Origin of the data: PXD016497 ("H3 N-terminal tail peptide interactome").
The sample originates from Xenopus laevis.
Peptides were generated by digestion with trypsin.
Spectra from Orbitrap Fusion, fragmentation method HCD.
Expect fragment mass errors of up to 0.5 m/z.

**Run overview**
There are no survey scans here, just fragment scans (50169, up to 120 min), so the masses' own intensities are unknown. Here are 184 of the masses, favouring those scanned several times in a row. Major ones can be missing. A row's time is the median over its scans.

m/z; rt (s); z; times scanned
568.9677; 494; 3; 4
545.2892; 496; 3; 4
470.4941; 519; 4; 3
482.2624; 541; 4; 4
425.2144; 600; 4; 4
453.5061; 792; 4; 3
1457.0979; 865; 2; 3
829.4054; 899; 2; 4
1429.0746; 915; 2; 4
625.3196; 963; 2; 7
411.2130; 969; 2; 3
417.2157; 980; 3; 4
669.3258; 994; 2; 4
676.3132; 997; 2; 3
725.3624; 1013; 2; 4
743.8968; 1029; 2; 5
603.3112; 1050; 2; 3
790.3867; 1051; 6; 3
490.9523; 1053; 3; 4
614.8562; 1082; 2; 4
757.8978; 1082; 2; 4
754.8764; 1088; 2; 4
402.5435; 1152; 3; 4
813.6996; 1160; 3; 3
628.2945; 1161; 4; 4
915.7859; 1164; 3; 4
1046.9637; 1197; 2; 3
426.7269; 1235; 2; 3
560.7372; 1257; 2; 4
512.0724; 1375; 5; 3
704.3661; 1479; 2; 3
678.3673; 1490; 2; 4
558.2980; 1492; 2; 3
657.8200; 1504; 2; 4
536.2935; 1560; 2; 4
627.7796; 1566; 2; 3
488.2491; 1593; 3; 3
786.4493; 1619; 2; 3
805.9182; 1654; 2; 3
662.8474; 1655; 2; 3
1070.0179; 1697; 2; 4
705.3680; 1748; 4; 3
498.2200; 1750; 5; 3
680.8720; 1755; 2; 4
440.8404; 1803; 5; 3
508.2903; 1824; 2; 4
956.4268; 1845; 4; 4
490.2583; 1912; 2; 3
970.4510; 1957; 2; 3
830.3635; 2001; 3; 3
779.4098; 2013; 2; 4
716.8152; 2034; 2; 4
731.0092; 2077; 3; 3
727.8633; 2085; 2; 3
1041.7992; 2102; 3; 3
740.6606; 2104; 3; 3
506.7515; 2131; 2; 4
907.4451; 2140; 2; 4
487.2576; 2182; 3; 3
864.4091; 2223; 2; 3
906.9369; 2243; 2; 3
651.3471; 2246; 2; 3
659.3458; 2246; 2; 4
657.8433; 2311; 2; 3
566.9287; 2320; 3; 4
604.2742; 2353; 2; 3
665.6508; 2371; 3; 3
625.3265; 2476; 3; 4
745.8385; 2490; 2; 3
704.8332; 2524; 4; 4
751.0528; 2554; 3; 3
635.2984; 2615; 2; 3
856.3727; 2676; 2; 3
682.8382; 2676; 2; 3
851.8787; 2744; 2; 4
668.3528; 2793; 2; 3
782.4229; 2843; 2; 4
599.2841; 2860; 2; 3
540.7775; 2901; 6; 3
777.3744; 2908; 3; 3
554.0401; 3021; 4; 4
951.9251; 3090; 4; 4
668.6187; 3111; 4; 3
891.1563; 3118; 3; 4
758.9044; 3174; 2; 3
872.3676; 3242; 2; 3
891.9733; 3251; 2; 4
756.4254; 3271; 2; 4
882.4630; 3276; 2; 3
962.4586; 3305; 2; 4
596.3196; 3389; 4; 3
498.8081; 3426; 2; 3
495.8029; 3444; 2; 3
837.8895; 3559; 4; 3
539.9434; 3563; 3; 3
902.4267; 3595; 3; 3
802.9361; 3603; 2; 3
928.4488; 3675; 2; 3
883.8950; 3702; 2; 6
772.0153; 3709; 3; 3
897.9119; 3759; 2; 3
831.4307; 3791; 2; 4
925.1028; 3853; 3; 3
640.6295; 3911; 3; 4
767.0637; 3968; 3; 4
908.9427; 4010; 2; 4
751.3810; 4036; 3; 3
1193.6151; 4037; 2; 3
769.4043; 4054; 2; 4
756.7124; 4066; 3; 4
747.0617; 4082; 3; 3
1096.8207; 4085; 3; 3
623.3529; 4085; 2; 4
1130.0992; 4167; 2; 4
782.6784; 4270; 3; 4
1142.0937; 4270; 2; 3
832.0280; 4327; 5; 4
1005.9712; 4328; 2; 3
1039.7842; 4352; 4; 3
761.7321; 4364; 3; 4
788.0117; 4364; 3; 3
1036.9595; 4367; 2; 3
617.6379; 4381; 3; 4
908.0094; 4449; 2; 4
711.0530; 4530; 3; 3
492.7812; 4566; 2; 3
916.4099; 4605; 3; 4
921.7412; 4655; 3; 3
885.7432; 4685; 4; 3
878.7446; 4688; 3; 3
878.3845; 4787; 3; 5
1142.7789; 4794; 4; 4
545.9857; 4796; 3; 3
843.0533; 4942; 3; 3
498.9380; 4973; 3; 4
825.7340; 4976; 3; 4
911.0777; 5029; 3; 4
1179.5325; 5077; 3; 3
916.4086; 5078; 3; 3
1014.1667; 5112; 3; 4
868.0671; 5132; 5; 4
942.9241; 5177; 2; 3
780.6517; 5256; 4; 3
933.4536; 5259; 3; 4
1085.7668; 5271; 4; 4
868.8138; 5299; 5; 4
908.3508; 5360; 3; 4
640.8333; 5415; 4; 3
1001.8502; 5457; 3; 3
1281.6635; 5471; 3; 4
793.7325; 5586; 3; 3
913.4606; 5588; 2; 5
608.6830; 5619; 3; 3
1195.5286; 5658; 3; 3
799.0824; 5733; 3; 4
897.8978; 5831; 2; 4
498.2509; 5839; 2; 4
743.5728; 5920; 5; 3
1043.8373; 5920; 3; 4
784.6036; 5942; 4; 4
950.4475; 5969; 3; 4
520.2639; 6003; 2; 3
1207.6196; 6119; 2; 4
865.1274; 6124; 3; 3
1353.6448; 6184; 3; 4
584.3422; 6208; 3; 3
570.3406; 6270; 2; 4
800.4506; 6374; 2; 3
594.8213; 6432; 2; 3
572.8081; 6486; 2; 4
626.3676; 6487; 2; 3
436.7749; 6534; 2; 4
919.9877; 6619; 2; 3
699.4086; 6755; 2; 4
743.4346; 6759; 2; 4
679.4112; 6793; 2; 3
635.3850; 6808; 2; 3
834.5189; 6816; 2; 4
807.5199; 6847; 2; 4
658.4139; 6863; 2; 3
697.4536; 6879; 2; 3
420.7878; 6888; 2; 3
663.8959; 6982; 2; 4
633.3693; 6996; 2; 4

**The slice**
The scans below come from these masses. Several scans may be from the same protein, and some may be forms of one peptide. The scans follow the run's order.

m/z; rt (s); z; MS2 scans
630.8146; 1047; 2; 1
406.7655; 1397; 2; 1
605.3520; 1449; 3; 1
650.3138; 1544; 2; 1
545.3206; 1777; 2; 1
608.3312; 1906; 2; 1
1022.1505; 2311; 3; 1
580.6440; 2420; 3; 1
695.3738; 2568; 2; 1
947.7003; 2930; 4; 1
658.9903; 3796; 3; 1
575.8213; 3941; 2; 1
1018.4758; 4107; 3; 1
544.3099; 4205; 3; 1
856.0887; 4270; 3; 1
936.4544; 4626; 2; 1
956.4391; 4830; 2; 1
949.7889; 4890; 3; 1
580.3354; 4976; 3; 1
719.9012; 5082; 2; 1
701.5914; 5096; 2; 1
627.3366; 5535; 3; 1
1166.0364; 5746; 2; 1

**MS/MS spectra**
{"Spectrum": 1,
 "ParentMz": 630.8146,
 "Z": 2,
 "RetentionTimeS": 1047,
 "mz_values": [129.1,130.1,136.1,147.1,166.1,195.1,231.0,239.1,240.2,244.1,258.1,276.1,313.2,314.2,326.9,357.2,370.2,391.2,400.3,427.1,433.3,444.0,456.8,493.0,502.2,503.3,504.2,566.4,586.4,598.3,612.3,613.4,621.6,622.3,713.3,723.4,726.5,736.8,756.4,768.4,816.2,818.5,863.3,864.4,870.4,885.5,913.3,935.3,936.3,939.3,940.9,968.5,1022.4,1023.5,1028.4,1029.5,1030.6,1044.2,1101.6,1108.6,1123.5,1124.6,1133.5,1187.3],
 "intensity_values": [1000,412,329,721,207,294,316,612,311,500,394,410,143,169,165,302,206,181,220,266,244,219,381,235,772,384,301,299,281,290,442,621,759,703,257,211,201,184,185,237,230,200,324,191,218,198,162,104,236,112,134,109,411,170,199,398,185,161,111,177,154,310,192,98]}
Peak annotations: y1-H2O 129.1, p-H2O 2+ 621.6, y1 147.1, b2 239.1, y9 1022.4, y2 276.1, y2-H2O 258.1, b5 586.4, b8 870.4, y3 391.2, y9 13C 1023.5, y10 1123.5, y8 935.3
Match: HTSFIGNLDEK
Probability: 99%

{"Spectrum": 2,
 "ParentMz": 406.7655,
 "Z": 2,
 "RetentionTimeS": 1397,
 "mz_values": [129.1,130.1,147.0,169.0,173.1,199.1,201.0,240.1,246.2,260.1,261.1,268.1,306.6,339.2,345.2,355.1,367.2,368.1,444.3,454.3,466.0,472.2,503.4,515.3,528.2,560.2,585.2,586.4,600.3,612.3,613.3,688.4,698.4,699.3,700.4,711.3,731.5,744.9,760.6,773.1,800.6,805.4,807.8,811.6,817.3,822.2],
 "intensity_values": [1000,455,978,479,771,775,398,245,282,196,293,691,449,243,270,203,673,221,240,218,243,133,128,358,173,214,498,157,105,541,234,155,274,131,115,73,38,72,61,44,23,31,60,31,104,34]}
Peak annotations: y1-H2O 129.1, y1 147.0, a2 173.1, y6 612.3, y6 2+ 306.6, b2 201.0, y5 515.3, y2 246.2, y3 345.2, y4 444.3, y6 13C 613.3
Match: ISPAVVVK
Probability: 99%

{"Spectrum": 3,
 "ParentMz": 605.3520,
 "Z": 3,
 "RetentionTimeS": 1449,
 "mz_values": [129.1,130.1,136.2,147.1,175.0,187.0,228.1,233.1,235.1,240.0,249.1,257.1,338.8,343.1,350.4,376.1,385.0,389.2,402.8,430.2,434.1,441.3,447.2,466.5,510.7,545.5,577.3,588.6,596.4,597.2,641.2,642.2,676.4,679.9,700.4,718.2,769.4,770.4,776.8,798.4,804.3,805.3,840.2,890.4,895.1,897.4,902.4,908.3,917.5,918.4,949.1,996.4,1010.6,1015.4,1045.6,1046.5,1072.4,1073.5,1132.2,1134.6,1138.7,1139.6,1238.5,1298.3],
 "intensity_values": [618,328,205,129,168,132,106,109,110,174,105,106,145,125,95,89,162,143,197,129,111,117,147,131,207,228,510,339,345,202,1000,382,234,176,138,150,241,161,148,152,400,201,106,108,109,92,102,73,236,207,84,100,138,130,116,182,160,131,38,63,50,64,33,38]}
Peak annotations: y6 641.2, a1 129.1, b5 577.3, b7 804.3, y6 13C 642.2, y7 769.4, b8 917.5, b6 676.4, Imm-Y 136.2, b7 13C 805.3, b7 2+ 402.8, y1 175.0, b6 2+ 338.8, y9 1010.6, y4 430.2, b9 1045.6, b2 228.1, y8 897.4, y10 1138.7
Match: RASVYVQLQKPNAAIR
Probability: 99%

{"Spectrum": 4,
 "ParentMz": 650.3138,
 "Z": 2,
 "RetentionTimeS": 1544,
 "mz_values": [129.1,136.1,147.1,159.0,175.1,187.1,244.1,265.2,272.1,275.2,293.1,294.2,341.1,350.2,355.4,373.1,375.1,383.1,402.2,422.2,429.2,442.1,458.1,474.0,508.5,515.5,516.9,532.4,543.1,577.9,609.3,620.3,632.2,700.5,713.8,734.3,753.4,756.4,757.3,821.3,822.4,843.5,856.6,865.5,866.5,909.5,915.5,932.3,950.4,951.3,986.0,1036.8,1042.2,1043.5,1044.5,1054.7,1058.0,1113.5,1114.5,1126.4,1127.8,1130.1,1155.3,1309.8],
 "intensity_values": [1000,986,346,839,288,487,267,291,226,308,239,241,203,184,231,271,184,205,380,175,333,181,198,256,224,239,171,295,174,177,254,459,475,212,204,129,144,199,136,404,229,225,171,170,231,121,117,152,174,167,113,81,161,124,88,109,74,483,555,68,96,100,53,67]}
Peak annotations: y1-H2O 129.1, Imm-Y 136.1, a2 159.0, b2 187.1, y9 1113.5, y5 620.3, y7 821.3, y7-H2O 2+ 402.2, y1 147.1, y2 294.2, y7 13C 822.4, b3 350.2, y3 422.2, y8 950.4, y6 734.3
Match: SVYESNPTQFK
Probability: 99%

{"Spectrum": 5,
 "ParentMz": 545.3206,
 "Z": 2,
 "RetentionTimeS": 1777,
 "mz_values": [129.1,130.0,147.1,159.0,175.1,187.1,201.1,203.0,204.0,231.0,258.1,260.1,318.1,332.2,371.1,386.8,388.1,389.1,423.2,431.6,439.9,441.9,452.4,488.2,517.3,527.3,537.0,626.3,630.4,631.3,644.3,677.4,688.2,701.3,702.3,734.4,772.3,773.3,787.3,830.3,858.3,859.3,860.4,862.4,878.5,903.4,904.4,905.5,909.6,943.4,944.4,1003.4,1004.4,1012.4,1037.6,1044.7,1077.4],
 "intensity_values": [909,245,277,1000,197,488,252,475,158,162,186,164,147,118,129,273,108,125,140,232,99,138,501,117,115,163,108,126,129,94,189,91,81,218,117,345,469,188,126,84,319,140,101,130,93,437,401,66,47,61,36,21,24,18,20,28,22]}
Peak annotations: a2 159.0, y1-H2O 129.1, y8 2+ 452.4, b2 187.1, y7 772.3, y8 903.4, y1 147.1, y7 2+ 386.8, y6 or b7 701.3, y7 13C 773.3, y2 260.1, b3 318.1, y5 630.4, b4-H2O or y3-H2O 371.1, b4 or y3 389.1, y4 517.3, b8 830.3, b9 943.4, b9 13C 944.4
Match: SVMAAIKELK
Probability: 99%

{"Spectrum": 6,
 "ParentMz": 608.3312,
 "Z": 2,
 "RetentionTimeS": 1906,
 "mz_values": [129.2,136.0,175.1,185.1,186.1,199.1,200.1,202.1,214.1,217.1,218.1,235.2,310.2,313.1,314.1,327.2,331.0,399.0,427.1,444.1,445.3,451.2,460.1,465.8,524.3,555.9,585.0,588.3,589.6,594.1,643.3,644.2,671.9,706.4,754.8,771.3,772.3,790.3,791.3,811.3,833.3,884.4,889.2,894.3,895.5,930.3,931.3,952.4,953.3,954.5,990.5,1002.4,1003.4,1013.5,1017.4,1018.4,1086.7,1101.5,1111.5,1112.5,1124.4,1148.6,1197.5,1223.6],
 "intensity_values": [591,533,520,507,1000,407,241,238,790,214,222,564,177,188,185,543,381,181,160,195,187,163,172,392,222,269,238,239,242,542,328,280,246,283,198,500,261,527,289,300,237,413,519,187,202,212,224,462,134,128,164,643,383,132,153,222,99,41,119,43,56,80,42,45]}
Peak annotations: a2 186.1, b2 214.1, y9 1002.4, b3 327.2, y7 790.3, b7 771.3, y9 13C 1003.4, y3 331.0, y7 13C 791.3, y2 218.1, y3-H2O 313.1, b3-NH3 310.2, y4-H2O 427.1, y10 1101.5
Match: NVLVSEENIAK
Probability: 90%

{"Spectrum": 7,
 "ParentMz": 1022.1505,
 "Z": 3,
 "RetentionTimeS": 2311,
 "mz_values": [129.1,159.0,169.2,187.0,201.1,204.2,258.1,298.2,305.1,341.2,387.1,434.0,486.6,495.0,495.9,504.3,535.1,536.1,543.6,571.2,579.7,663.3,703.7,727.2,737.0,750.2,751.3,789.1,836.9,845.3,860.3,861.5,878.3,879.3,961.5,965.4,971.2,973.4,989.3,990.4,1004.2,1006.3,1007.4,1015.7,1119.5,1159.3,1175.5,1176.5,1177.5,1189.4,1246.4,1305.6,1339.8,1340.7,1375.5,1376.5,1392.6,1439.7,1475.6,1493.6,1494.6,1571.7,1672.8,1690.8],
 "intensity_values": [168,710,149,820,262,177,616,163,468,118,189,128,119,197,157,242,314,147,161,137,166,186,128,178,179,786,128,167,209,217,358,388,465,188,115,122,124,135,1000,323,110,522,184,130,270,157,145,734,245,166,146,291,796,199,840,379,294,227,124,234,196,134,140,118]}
Peak annotations: y9-NH3 989.3, b13 1375.5, b2 187.0, y25 2+ 1339.8, y7 750.2, y11 1176.5, a2 159.0, b3 258.1, y9 1006.3, y3 305.1, y8 878.3, b13 13C 1376.5, y9-NH3 13C 990.4, y5 535.1, y13 1392.6, y12 1305.6, y10 1119.5, y11 13C 1177.5, y14 1493.6, y27 2+ 1439.7, y16 2+ 845.3, y14 13C 1494.6, b4 387.1, y8 13C 879.3, y6 663.3, y9 13C 1007.4, b14 2+ 737.0, b7 727.2, y2 204.2, y1-H2O 129.1, y5 13C 536.1, b12 1246.4, b11 1175.5, b16 1672.8, b19 2+ 973.4, b15 1571.7, y7 13C 751.3, y4 434.0, y14-H2O 1475.6
Match: SVAEPENPDHVAEPVTSEGLQQSQTETGK
Probability: 99%

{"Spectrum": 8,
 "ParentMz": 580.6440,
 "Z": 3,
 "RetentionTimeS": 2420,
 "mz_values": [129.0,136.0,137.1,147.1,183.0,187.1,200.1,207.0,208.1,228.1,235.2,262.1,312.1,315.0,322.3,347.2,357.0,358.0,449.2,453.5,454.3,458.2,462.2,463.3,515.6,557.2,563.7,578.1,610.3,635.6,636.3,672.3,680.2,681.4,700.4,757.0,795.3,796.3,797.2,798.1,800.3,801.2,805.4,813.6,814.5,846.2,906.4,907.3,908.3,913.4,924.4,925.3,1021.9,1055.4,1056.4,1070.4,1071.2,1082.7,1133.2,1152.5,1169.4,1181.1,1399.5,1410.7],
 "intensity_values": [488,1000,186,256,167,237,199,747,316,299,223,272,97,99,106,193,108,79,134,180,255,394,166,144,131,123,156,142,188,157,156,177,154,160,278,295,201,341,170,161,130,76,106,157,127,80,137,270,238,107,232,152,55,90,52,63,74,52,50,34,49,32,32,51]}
Peak annotations: y1-H2O 129.0, y4 458.2, b2 228.1, y13 2+ 757.0, y12 2+ 700.4, y2 262.1, y1 147.1, a2 200.1, y6 672.3, b12-H2O 2+ or b6-H2O 681.4, y11 2+ 635.6, y10 2+ 578.1, y7 800.3, y5 557.2, y8 913.4, y7 13C 801.2, y12 1399.5
Match: INLEDNQIKDVPVDK
Probability: 99%

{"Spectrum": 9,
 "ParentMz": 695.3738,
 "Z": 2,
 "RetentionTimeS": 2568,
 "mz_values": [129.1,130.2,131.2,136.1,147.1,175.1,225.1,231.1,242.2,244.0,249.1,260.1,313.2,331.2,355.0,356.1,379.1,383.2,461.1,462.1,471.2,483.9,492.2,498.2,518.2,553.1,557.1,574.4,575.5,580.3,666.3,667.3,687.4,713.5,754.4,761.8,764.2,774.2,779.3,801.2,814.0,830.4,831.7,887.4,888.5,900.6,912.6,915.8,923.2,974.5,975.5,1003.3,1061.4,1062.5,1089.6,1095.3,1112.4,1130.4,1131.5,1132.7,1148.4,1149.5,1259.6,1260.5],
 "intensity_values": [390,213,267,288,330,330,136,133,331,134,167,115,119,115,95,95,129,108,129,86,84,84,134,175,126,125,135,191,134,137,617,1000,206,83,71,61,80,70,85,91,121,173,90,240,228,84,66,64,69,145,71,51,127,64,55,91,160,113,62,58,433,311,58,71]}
Peak annotations: y11 1148.4, y1-H2O 129.1, b2 242.2, y1 147.1, y11 13C 1149.5, y8 887.4, y7 830.4, b11 1112.4, y9 974.5, b2-NH3 225.1, y4 492.2, y3 379.1, y2-H2O 260.1, y9 13C 975.5, y12-NH3 1259.6
Match: IQSSSGPLQITMK
Probability: 99%

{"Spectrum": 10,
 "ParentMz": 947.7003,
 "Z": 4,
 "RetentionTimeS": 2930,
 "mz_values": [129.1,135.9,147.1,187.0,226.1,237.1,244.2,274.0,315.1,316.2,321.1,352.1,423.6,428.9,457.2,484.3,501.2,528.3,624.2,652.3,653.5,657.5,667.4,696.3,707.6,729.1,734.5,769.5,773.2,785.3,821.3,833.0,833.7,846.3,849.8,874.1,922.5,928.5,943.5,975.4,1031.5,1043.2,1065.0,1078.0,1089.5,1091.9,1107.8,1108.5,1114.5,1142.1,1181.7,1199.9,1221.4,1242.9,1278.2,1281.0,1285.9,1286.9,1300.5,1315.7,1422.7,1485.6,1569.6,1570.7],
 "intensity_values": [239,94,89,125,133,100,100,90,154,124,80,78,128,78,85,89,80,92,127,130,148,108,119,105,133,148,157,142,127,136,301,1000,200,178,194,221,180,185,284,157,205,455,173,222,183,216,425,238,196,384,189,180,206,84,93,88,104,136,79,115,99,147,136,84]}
Peak annotations: y19 2+ 1043.2, y20 2+ 1107.8, y8 821.3, b2 2+ or y1-H2O 129.1, b9 874.1, y22 2+ 1221.4, y15 2+ 849.8, y9 922.5, a9 846.3, y3 315.1, y14 1569.6, b8-H2O or y14 2+ 785.3, y23 2+ 1285.9, y13 1422.7, y1 147.1, y14 13C 1570.7, b6-H2O 2+ 321.1
Match: KQGEESGSAQDTENLEGETVEFQEDKTPAPLQPAK
Probability: 90%

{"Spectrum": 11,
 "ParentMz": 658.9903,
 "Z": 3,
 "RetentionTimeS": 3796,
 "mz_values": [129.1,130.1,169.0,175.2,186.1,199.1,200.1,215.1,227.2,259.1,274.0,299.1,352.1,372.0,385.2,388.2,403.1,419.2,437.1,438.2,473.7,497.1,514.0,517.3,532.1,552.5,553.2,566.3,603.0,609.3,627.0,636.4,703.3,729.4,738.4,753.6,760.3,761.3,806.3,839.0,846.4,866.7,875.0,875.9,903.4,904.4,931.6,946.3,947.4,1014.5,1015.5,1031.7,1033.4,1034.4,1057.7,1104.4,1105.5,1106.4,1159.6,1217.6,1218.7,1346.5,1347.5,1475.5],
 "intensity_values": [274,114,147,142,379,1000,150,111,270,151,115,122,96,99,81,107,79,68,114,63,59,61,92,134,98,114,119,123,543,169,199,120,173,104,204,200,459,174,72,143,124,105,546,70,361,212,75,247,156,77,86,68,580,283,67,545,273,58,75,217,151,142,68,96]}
Peak annotations: a2 199.1, y8 1033.4, y15 2+ 875.0, y9 1104.4, y6 760.3, b4 2+ 186.1, y8 13C 1034.4, y9 13C 1105.5, b2 227.2, y7 946.3, y10 1217.6, y12 2+ 738.4, y6 13C 761.3, y5 703.3, y10 2+ 609.3, y7 13C 947.4, y10 13C 1218.7, y1 175.2, y11 1346.5, y8 2+ 517.3, y14 2+ 846.4, y4 566.3, y9 2+ 553.2, y2 274.0, y3 437.1, y12-H2O 2+ 729.4, y12 1475.5, y5 2+ 352.1, y16 2+ 931.6, y11 13C 1347.5, y3-H2O 419.2, y7 2+ 473.7
Match: LLGSEEELASWGHEYVR
Probability: 99%

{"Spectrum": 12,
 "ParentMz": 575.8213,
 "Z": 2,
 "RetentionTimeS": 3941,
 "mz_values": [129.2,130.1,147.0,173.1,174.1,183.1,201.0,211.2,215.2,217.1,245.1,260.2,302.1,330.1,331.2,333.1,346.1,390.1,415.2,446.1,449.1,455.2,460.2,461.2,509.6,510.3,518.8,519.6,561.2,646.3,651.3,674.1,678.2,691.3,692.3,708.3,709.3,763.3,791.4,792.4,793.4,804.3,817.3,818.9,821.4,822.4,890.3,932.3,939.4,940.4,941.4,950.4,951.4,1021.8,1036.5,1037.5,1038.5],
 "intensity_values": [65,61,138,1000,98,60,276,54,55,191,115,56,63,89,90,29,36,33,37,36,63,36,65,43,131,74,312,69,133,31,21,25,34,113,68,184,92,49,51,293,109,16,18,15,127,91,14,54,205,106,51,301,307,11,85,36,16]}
Peak annotations: a2 173.1, y8 950.4, b2 201.0, y6 708.3, y1 147.0, y5 561.2, y7 821.4, b6 691.3, y6 13C 709.3, y3 331.2, b3 330.1, y4 460.2, a3 302.1, b2-H2O 183.1, y2 260.2, y8-H2O 932.3, a4 415.2
Match: SIELFTEAIK
Probability: 99%

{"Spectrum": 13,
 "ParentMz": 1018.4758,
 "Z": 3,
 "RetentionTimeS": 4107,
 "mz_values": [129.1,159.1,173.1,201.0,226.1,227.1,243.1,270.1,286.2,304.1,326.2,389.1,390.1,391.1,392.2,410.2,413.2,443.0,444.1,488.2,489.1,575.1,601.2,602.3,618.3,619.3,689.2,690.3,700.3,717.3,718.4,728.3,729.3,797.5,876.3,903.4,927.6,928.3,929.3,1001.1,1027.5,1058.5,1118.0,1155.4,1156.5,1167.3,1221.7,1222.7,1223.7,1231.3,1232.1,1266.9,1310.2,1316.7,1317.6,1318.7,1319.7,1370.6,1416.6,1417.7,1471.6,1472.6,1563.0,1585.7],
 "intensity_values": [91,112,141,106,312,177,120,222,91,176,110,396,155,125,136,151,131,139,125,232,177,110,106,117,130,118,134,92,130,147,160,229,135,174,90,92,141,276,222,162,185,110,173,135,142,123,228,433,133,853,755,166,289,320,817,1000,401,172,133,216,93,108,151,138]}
Peak annotations: y23 2+ 1231.3, y25 2+ 1310.2, y7 928.3, y5 728.3, b3-H2O 270.1, y8 1027.5, y21 2+ 1118.0, y13 1370.6, y24 2+ 1266.9, y19 2+ 1001.1, a2 173.1, y18-H2O 2+ 927.6, y15 1585.7, y10 1155.4, y5 13C 729.3, y3 413.2, Imm-W 159.1, b6-H2O 575.1, b2 201.0, y14 1471.6, y1-H2O 129.1
Match: LSSFSAPESFESQANTGGTGAVSIWEHEK
Probability: 99%

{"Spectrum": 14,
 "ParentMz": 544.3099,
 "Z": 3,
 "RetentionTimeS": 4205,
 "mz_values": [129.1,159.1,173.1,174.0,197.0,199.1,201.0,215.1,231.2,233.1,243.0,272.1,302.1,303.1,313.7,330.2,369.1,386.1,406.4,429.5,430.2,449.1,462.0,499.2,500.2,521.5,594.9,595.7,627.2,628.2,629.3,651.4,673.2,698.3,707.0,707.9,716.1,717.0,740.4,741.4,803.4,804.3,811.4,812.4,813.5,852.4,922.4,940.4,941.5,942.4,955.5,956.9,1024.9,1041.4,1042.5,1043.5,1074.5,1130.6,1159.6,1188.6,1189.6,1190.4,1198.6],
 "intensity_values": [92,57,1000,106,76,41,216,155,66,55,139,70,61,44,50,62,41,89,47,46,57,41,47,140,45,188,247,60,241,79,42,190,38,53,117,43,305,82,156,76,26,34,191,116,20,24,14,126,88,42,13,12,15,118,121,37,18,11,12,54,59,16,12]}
Relative to scan 12, this peptide measures about 480.28 Da heavier. Shared peaks include that scan's b2. Moved by the same mass: that scan's y1 to 627.2 (y5 here), y2 to 740.4 (y6 here), y3 to 811.4 (y7 here), y4 to 940.4 (y8 here), y5 to 1041.4 (y9 here).
Peak annotations: a2 173.1, y12 2+ 716.1, y10 2+ 594.9, y5 627.2, b2 201.0, y7 811.4, y11 2+ 651.4, y9 2+ 521.5, y6 740.4, y4 499.2, y8 940.4, y9 1041.4, y12-H2O 2+ 707.0, y7 13C 812.4, y3 386.1, y8 13C 941.5, y5 13C 628.2, y6 13C 741.4, y2 272.1, a3 302.1, y10 1188.6, y7 2+ 406.4, y4 13C 500.2, y3-NH3 369.1, b6-H2O 673.2
Match: SIELFTEAIKLNPR
Probability: 99%

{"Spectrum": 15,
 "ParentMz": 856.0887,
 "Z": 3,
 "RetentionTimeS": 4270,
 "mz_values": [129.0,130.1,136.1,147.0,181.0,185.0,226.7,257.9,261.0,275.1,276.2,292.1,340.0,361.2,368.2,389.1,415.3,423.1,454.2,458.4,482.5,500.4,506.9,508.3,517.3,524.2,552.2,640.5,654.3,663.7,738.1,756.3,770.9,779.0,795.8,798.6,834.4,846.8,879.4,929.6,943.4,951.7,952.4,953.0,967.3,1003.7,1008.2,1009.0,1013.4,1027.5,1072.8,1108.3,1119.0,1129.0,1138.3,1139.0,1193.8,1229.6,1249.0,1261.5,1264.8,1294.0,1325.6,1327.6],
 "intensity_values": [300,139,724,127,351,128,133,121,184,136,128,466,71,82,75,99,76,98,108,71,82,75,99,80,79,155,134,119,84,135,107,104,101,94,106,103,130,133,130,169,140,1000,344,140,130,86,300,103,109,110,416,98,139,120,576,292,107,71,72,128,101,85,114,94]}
Peak annotations: y16 2+ 951.7, Imm-Y 136.1, y19 2+ 1138.3, b2 292.1, y18 2+ 1072.8, y3 2+ 181.0, y1-H2O 129.0, y17 2+ 1008.2, y4 or a4 524.2, b2-NH3 275.1, b4 552.2, y7 879.4, y1 147.0, y19-H2O 2+ 1129.0, b3 423.1, b13-H2O 2+ 779.0, y3 361.2
Match: YQMEIPENIADRNLPEEYTLK
Probability: 90%

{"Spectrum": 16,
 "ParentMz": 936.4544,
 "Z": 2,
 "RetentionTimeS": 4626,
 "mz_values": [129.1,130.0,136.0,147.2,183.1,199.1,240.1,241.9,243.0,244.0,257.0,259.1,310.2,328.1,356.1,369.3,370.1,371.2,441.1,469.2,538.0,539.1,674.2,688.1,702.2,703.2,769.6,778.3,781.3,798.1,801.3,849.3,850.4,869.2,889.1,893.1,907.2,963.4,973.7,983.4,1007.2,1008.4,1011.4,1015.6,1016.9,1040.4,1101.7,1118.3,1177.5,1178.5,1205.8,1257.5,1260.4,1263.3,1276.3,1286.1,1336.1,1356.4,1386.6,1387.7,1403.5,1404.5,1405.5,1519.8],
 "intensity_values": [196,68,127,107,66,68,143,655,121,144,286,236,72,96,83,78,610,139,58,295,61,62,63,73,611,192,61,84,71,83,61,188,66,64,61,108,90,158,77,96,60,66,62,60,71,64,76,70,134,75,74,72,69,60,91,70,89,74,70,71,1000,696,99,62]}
Peak annotations: y12 1403.5, y12 13C 1404.5, b2 241.9, y6 702.2, b3 370.1, b4 469.2, y2-NH3 259.1, y1-H2O 129.1, y6 13C 703.2, y7 849.3, y8 963.4, b3 13C 371.2, y10 1177.5, y1 147.2, b7-H2O 778.3, y10 13C 1178.5, y12-NH3 13C 1387.7, y12-NH3 1386.6, y7 13C 850.4, a4 441.1
Match: (+42.01)-AQQVPETINFPAEEEK
Probability: 99%

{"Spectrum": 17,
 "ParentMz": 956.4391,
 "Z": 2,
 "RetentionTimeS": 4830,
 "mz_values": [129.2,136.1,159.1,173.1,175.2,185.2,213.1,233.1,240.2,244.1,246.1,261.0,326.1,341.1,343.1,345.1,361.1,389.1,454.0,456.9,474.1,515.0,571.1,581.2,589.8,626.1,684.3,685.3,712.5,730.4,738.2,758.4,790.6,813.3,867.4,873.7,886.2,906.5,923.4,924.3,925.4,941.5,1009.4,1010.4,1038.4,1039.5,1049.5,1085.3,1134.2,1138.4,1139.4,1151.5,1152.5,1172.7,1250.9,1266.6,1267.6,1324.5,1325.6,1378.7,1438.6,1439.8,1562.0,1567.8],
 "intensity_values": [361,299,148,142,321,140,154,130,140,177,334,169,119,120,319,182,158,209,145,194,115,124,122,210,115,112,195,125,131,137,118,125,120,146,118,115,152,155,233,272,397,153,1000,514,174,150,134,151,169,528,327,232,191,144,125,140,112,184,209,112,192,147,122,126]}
Peak annotations: y8 1009.4, y9 1138.4, y8 13C 1010.4, y2 246.1, y9 13C 1139.4, y1 175.2, Imm-Y 136.1, y5 684.3, y11 1438.6, y10 1324.5, b3 345.1, b7-NH3 886.2, Imm-W 159.1, y6 813.3, b5-NH3 571.1, b4 474.1
Match: MNVENWEPVEYFQAR
Probability: 99%

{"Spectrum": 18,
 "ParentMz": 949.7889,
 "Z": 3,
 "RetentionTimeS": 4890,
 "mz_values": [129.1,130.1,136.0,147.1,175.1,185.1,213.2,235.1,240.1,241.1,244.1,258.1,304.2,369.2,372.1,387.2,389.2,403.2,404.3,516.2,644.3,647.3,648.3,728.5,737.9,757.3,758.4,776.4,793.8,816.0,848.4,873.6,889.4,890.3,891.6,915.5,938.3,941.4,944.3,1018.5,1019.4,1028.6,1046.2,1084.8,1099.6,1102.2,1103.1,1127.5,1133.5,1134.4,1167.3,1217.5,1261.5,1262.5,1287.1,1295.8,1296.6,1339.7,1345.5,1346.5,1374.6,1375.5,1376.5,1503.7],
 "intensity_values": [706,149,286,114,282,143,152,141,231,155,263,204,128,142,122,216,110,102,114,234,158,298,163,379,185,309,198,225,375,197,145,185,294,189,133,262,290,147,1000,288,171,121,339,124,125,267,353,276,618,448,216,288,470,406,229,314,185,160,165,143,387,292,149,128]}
Peak annotations: y9 1133.5, y10 1261.5, y9 13C 1134.4, y10 13C 1262.5, y11 1374.6, b13 2+ 793.8, y17 2+ 1046.2, y21 2+ 1295.8, b6 757.3, y5 647.3, y7 889.4, y11 13C 1375.5, y15 2+ 938.3, b10 1217.5, y8 1018.5, y1 175.1, b15 2+ 915.5, y4 516.2, b2-H2O 240.1, y6 776.4, b3 387.2, y19 2+ 1167.3, b2 258.1, b6 13C 758.4, y13 2+ or b20 3+ 816.0, y7 13C 890.3, y14 2+ 873.6, y8 13C 1019.4, b11 1345.5, y5 13C 648.3, b5 644.3, b11 13C 1346.5, b3-H2O 369.2, y2 304.2, y3 403.2
Match: KEEQELSEEDKQLQDELEMLVER
Probability: 99%

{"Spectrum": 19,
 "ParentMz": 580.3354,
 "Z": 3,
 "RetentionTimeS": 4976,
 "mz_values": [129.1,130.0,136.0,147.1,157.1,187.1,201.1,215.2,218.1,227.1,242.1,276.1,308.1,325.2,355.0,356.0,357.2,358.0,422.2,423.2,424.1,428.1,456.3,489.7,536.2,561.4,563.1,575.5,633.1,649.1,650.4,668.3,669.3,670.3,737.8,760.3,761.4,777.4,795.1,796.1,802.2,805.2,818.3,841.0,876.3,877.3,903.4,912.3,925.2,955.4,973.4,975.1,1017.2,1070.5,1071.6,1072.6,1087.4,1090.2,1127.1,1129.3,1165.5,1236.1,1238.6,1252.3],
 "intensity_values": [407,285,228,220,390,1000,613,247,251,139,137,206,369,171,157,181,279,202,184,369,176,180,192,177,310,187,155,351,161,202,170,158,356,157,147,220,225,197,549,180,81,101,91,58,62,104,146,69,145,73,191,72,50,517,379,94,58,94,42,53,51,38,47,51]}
Peak annotations: a2 187.1, y9 1070.5, y1-H2O 129.1, y9 13C 1071.6, y3 423.2, b6 669.3, y4 536.2, a4 357.2, b2 215.2, y6-NH3 760.3, y1 147.1, y2 276.1, y6 777.4, y8 973.4, y5 2+ 325.2, b6 13C 670.3
Match: TLVAHFPPVQILFEK
Probability: 99%

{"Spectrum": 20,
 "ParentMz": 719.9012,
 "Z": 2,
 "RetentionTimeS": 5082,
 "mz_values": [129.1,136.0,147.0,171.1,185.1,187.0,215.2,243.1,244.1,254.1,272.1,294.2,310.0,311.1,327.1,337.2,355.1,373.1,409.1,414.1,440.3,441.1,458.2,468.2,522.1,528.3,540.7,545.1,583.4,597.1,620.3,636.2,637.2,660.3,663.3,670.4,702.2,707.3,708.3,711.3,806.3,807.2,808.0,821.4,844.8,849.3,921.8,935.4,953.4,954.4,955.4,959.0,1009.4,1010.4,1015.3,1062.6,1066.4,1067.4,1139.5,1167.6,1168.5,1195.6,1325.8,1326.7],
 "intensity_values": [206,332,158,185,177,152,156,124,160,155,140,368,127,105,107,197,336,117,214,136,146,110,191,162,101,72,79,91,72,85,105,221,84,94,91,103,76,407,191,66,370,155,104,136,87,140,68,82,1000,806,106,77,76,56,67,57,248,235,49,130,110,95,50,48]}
Peak annotations: y8 953.4, y6 707.3, y7 806.3, y2 294.2, b4-H2O 355.1, y9 1066.4, y5 636.2, y3 409.1, y1-H2O 129.1, a5 458.2, y6 13C 708.3, b2 171.1, b5-H2O 468.2, a3 244.1, y1 147.0, b3-H2O 254.1, y7 13C 807.2, b3 272.1, y10 1167.6, b4 373.1, y10 13C 1168.5, y4 522.1, y12 2+ 663.3, y5 13C 637.2, y8-H2O 935.4, y12 1325.8, y12 13C 1326.7
Match: LGTTIFVANLDFK
Probability: 99%

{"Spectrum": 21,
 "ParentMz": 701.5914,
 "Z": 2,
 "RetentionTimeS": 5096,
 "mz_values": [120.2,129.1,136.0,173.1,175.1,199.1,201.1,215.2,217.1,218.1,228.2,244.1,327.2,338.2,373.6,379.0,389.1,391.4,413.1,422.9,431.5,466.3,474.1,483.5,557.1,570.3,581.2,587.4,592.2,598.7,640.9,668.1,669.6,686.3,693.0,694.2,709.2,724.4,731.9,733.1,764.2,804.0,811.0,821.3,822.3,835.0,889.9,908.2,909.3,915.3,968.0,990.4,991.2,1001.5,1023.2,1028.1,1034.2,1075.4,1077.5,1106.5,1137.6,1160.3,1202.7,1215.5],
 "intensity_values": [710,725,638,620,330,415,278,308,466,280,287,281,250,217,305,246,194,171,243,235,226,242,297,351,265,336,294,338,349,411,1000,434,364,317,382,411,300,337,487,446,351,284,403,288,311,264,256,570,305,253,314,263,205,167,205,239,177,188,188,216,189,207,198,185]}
Peak annotations: -
Match: no peptide assigned

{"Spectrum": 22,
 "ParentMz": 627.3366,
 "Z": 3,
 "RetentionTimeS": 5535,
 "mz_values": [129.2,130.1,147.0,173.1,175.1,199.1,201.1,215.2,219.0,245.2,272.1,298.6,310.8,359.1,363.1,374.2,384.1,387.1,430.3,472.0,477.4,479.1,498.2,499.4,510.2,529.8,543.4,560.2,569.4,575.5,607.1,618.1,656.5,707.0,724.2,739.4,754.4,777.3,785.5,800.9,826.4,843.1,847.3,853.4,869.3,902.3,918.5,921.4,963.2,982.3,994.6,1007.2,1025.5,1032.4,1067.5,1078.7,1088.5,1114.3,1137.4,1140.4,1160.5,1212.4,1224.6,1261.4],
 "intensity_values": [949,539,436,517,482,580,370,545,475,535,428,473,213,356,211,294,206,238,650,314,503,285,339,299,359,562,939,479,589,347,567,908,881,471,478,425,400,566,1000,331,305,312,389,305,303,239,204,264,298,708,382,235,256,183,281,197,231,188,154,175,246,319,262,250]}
Peak annotations: y7 785.5, y5 543.4, y6 656.5, y4 430.3, y1 175.1, y2 272.1, b8 739.4, y3 359.1, b17 2+ 853.4, b12 1224.6
Match: IPGMPSGVDQLELLASPR
Probability: 99%

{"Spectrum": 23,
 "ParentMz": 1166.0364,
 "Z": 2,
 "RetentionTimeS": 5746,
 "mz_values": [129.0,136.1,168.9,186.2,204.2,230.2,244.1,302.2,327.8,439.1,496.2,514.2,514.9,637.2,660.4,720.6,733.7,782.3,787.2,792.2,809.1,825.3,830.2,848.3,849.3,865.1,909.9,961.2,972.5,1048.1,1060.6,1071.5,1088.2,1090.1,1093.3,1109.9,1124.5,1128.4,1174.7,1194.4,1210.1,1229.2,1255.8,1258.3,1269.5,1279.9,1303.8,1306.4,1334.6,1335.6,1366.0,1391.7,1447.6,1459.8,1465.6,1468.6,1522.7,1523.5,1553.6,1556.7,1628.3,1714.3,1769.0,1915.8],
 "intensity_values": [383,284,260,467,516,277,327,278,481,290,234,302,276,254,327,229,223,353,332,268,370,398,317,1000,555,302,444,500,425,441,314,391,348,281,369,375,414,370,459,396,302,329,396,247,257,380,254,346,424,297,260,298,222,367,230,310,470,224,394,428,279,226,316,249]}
Peak annotations: y7 848.3, y7 13C 849.3, y13 1522.7, y9 1124.5, y1-H2O 129.0, b7 809.1, Imm-Y 136.1, b2 230.2, b7-NH3 792.2, y16 1915.8, b13-H2O 1465.6, y13 13C 1523.5
Match: QTDADYDPSTLYIPDDFLNK
Probability: 90%

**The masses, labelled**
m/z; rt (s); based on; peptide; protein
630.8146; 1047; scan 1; HTSFIGNLDEK; Phosphopantothenate--cysteine ligase (A0A974CGH5)
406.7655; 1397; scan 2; ISPAVVVK; mtdh.L
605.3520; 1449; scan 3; RASVYVQLQKPNAAIR; st13.L
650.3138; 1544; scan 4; SVYESNPTQFK; gltp-b
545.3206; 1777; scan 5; SVMAAIKELK; iars1.S
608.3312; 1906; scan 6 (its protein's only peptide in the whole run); NVLVSEENIAK; csk.L (rests on one peptide)
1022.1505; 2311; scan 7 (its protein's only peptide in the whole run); SVAEPENPDHVAEPVTSEGLQQSQTETGK; MGC86492 protein (Q66IN5) (rests on one peptide)
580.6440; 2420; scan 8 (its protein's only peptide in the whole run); INLEDNQIKDVPVDK; lrrc20.L (rests on one peptide)
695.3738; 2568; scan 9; IQSSSGPLQITMK; Phosphopantothenate--cysteine ligase (A0A974CGH5)
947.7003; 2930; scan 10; KQGEESGSAQDTENLEGETVEFQEDKTPAPLQPAK; mtdh.L
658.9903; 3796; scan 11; LLGSEEELASWGHEYVR; 26S proteasome non-ATPase regulatory subunit 2 (Q6NTK4)
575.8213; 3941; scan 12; SIELFTEAIK; st13.L
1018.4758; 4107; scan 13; LSSFSAPESFESQANTGGTGAVSIWEHEK; DNA mismatch repair protein (A0A974HIR2)
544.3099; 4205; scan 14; SIELFTEAIKLNPR; st13.L
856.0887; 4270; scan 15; YQMEIPENIADRNLPEEYTLK; DNA mismatch repair protein (A0A974HIR2)
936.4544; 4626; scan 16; (+42.01)-AQQVPETINFPAEEEK; iars1.S
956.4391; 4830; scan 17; MNVENWEPVEYFQAR; Sulfotransferase (Q5EAW0)
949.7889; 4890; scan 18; KEEQELSEEDKQLQDELEMLVER; 26S proteasome non-ATPase regulatory subunit 2 (Q6NTK4)
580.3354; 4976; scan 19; TLVAHFPPVQILFEK; DNA mismatch repair protein (A0A974HIR2)
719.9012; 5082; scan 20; LGTTIFVANLDFK; myef2.L
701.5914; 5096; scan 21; no label; -
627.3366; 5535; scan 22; IPGMPSGVDQLELLASPR; Sulfotransferase (Q5EAW0)
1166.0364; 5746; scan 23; QTDADYDPSTLYIPDDFLNK; DNA mismatch repair protein (A0A974HIR2)

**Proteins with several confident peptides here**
- Scans 1 and 9: 2 peptides of Phosphopantothenate--cysteine ligase (XELAEV_18035701mg, A0A974CGH5). These scans cover residues 257-269 and 364-374 of its 380 residues.
- Scans 2 and 10: 2 peptides of Protein LYRIC isoform X1 (mtdh.L, A0A1L8FZL5). These scans cover residues 474-516 of its 597 residues.
- Scans 3, 12 and 14: 3 peptides of MGC79131 protein (st13.L, Q6AZU4). These scans cover residues 131-144 and 152-167 of its 376 residues.
- Scans 5 and 16: 2 peptides of Isoleucine--tRNA ligase, cytoplasmic (iars1.S, Q6P284). These scans cover residues 2-17 and 911-920 of its 1259 residues.
- Scans 11 and 18: 2 peptides of 26S proteasome non-ATPase regulatory subunit 2 (MGC83233, Q6NTK4). These scans cover residues 33-55 and 137-153 of its 897 residues.
- Scans 13, 15, 19 and 23: 4 peptides of DNA mismatch repair protein (XELAEV_18026119mg, A0A974HIR2). These scans cover residues 320-348, 365-384, 563-577 and 957-977 of its 1340 residues.
- Scans 17 and 22: 2 peptides of Sulfotransferase (MGC85017, Q5EAW0). These scans cover residues 31-45 and 94-111 of its 303 residues.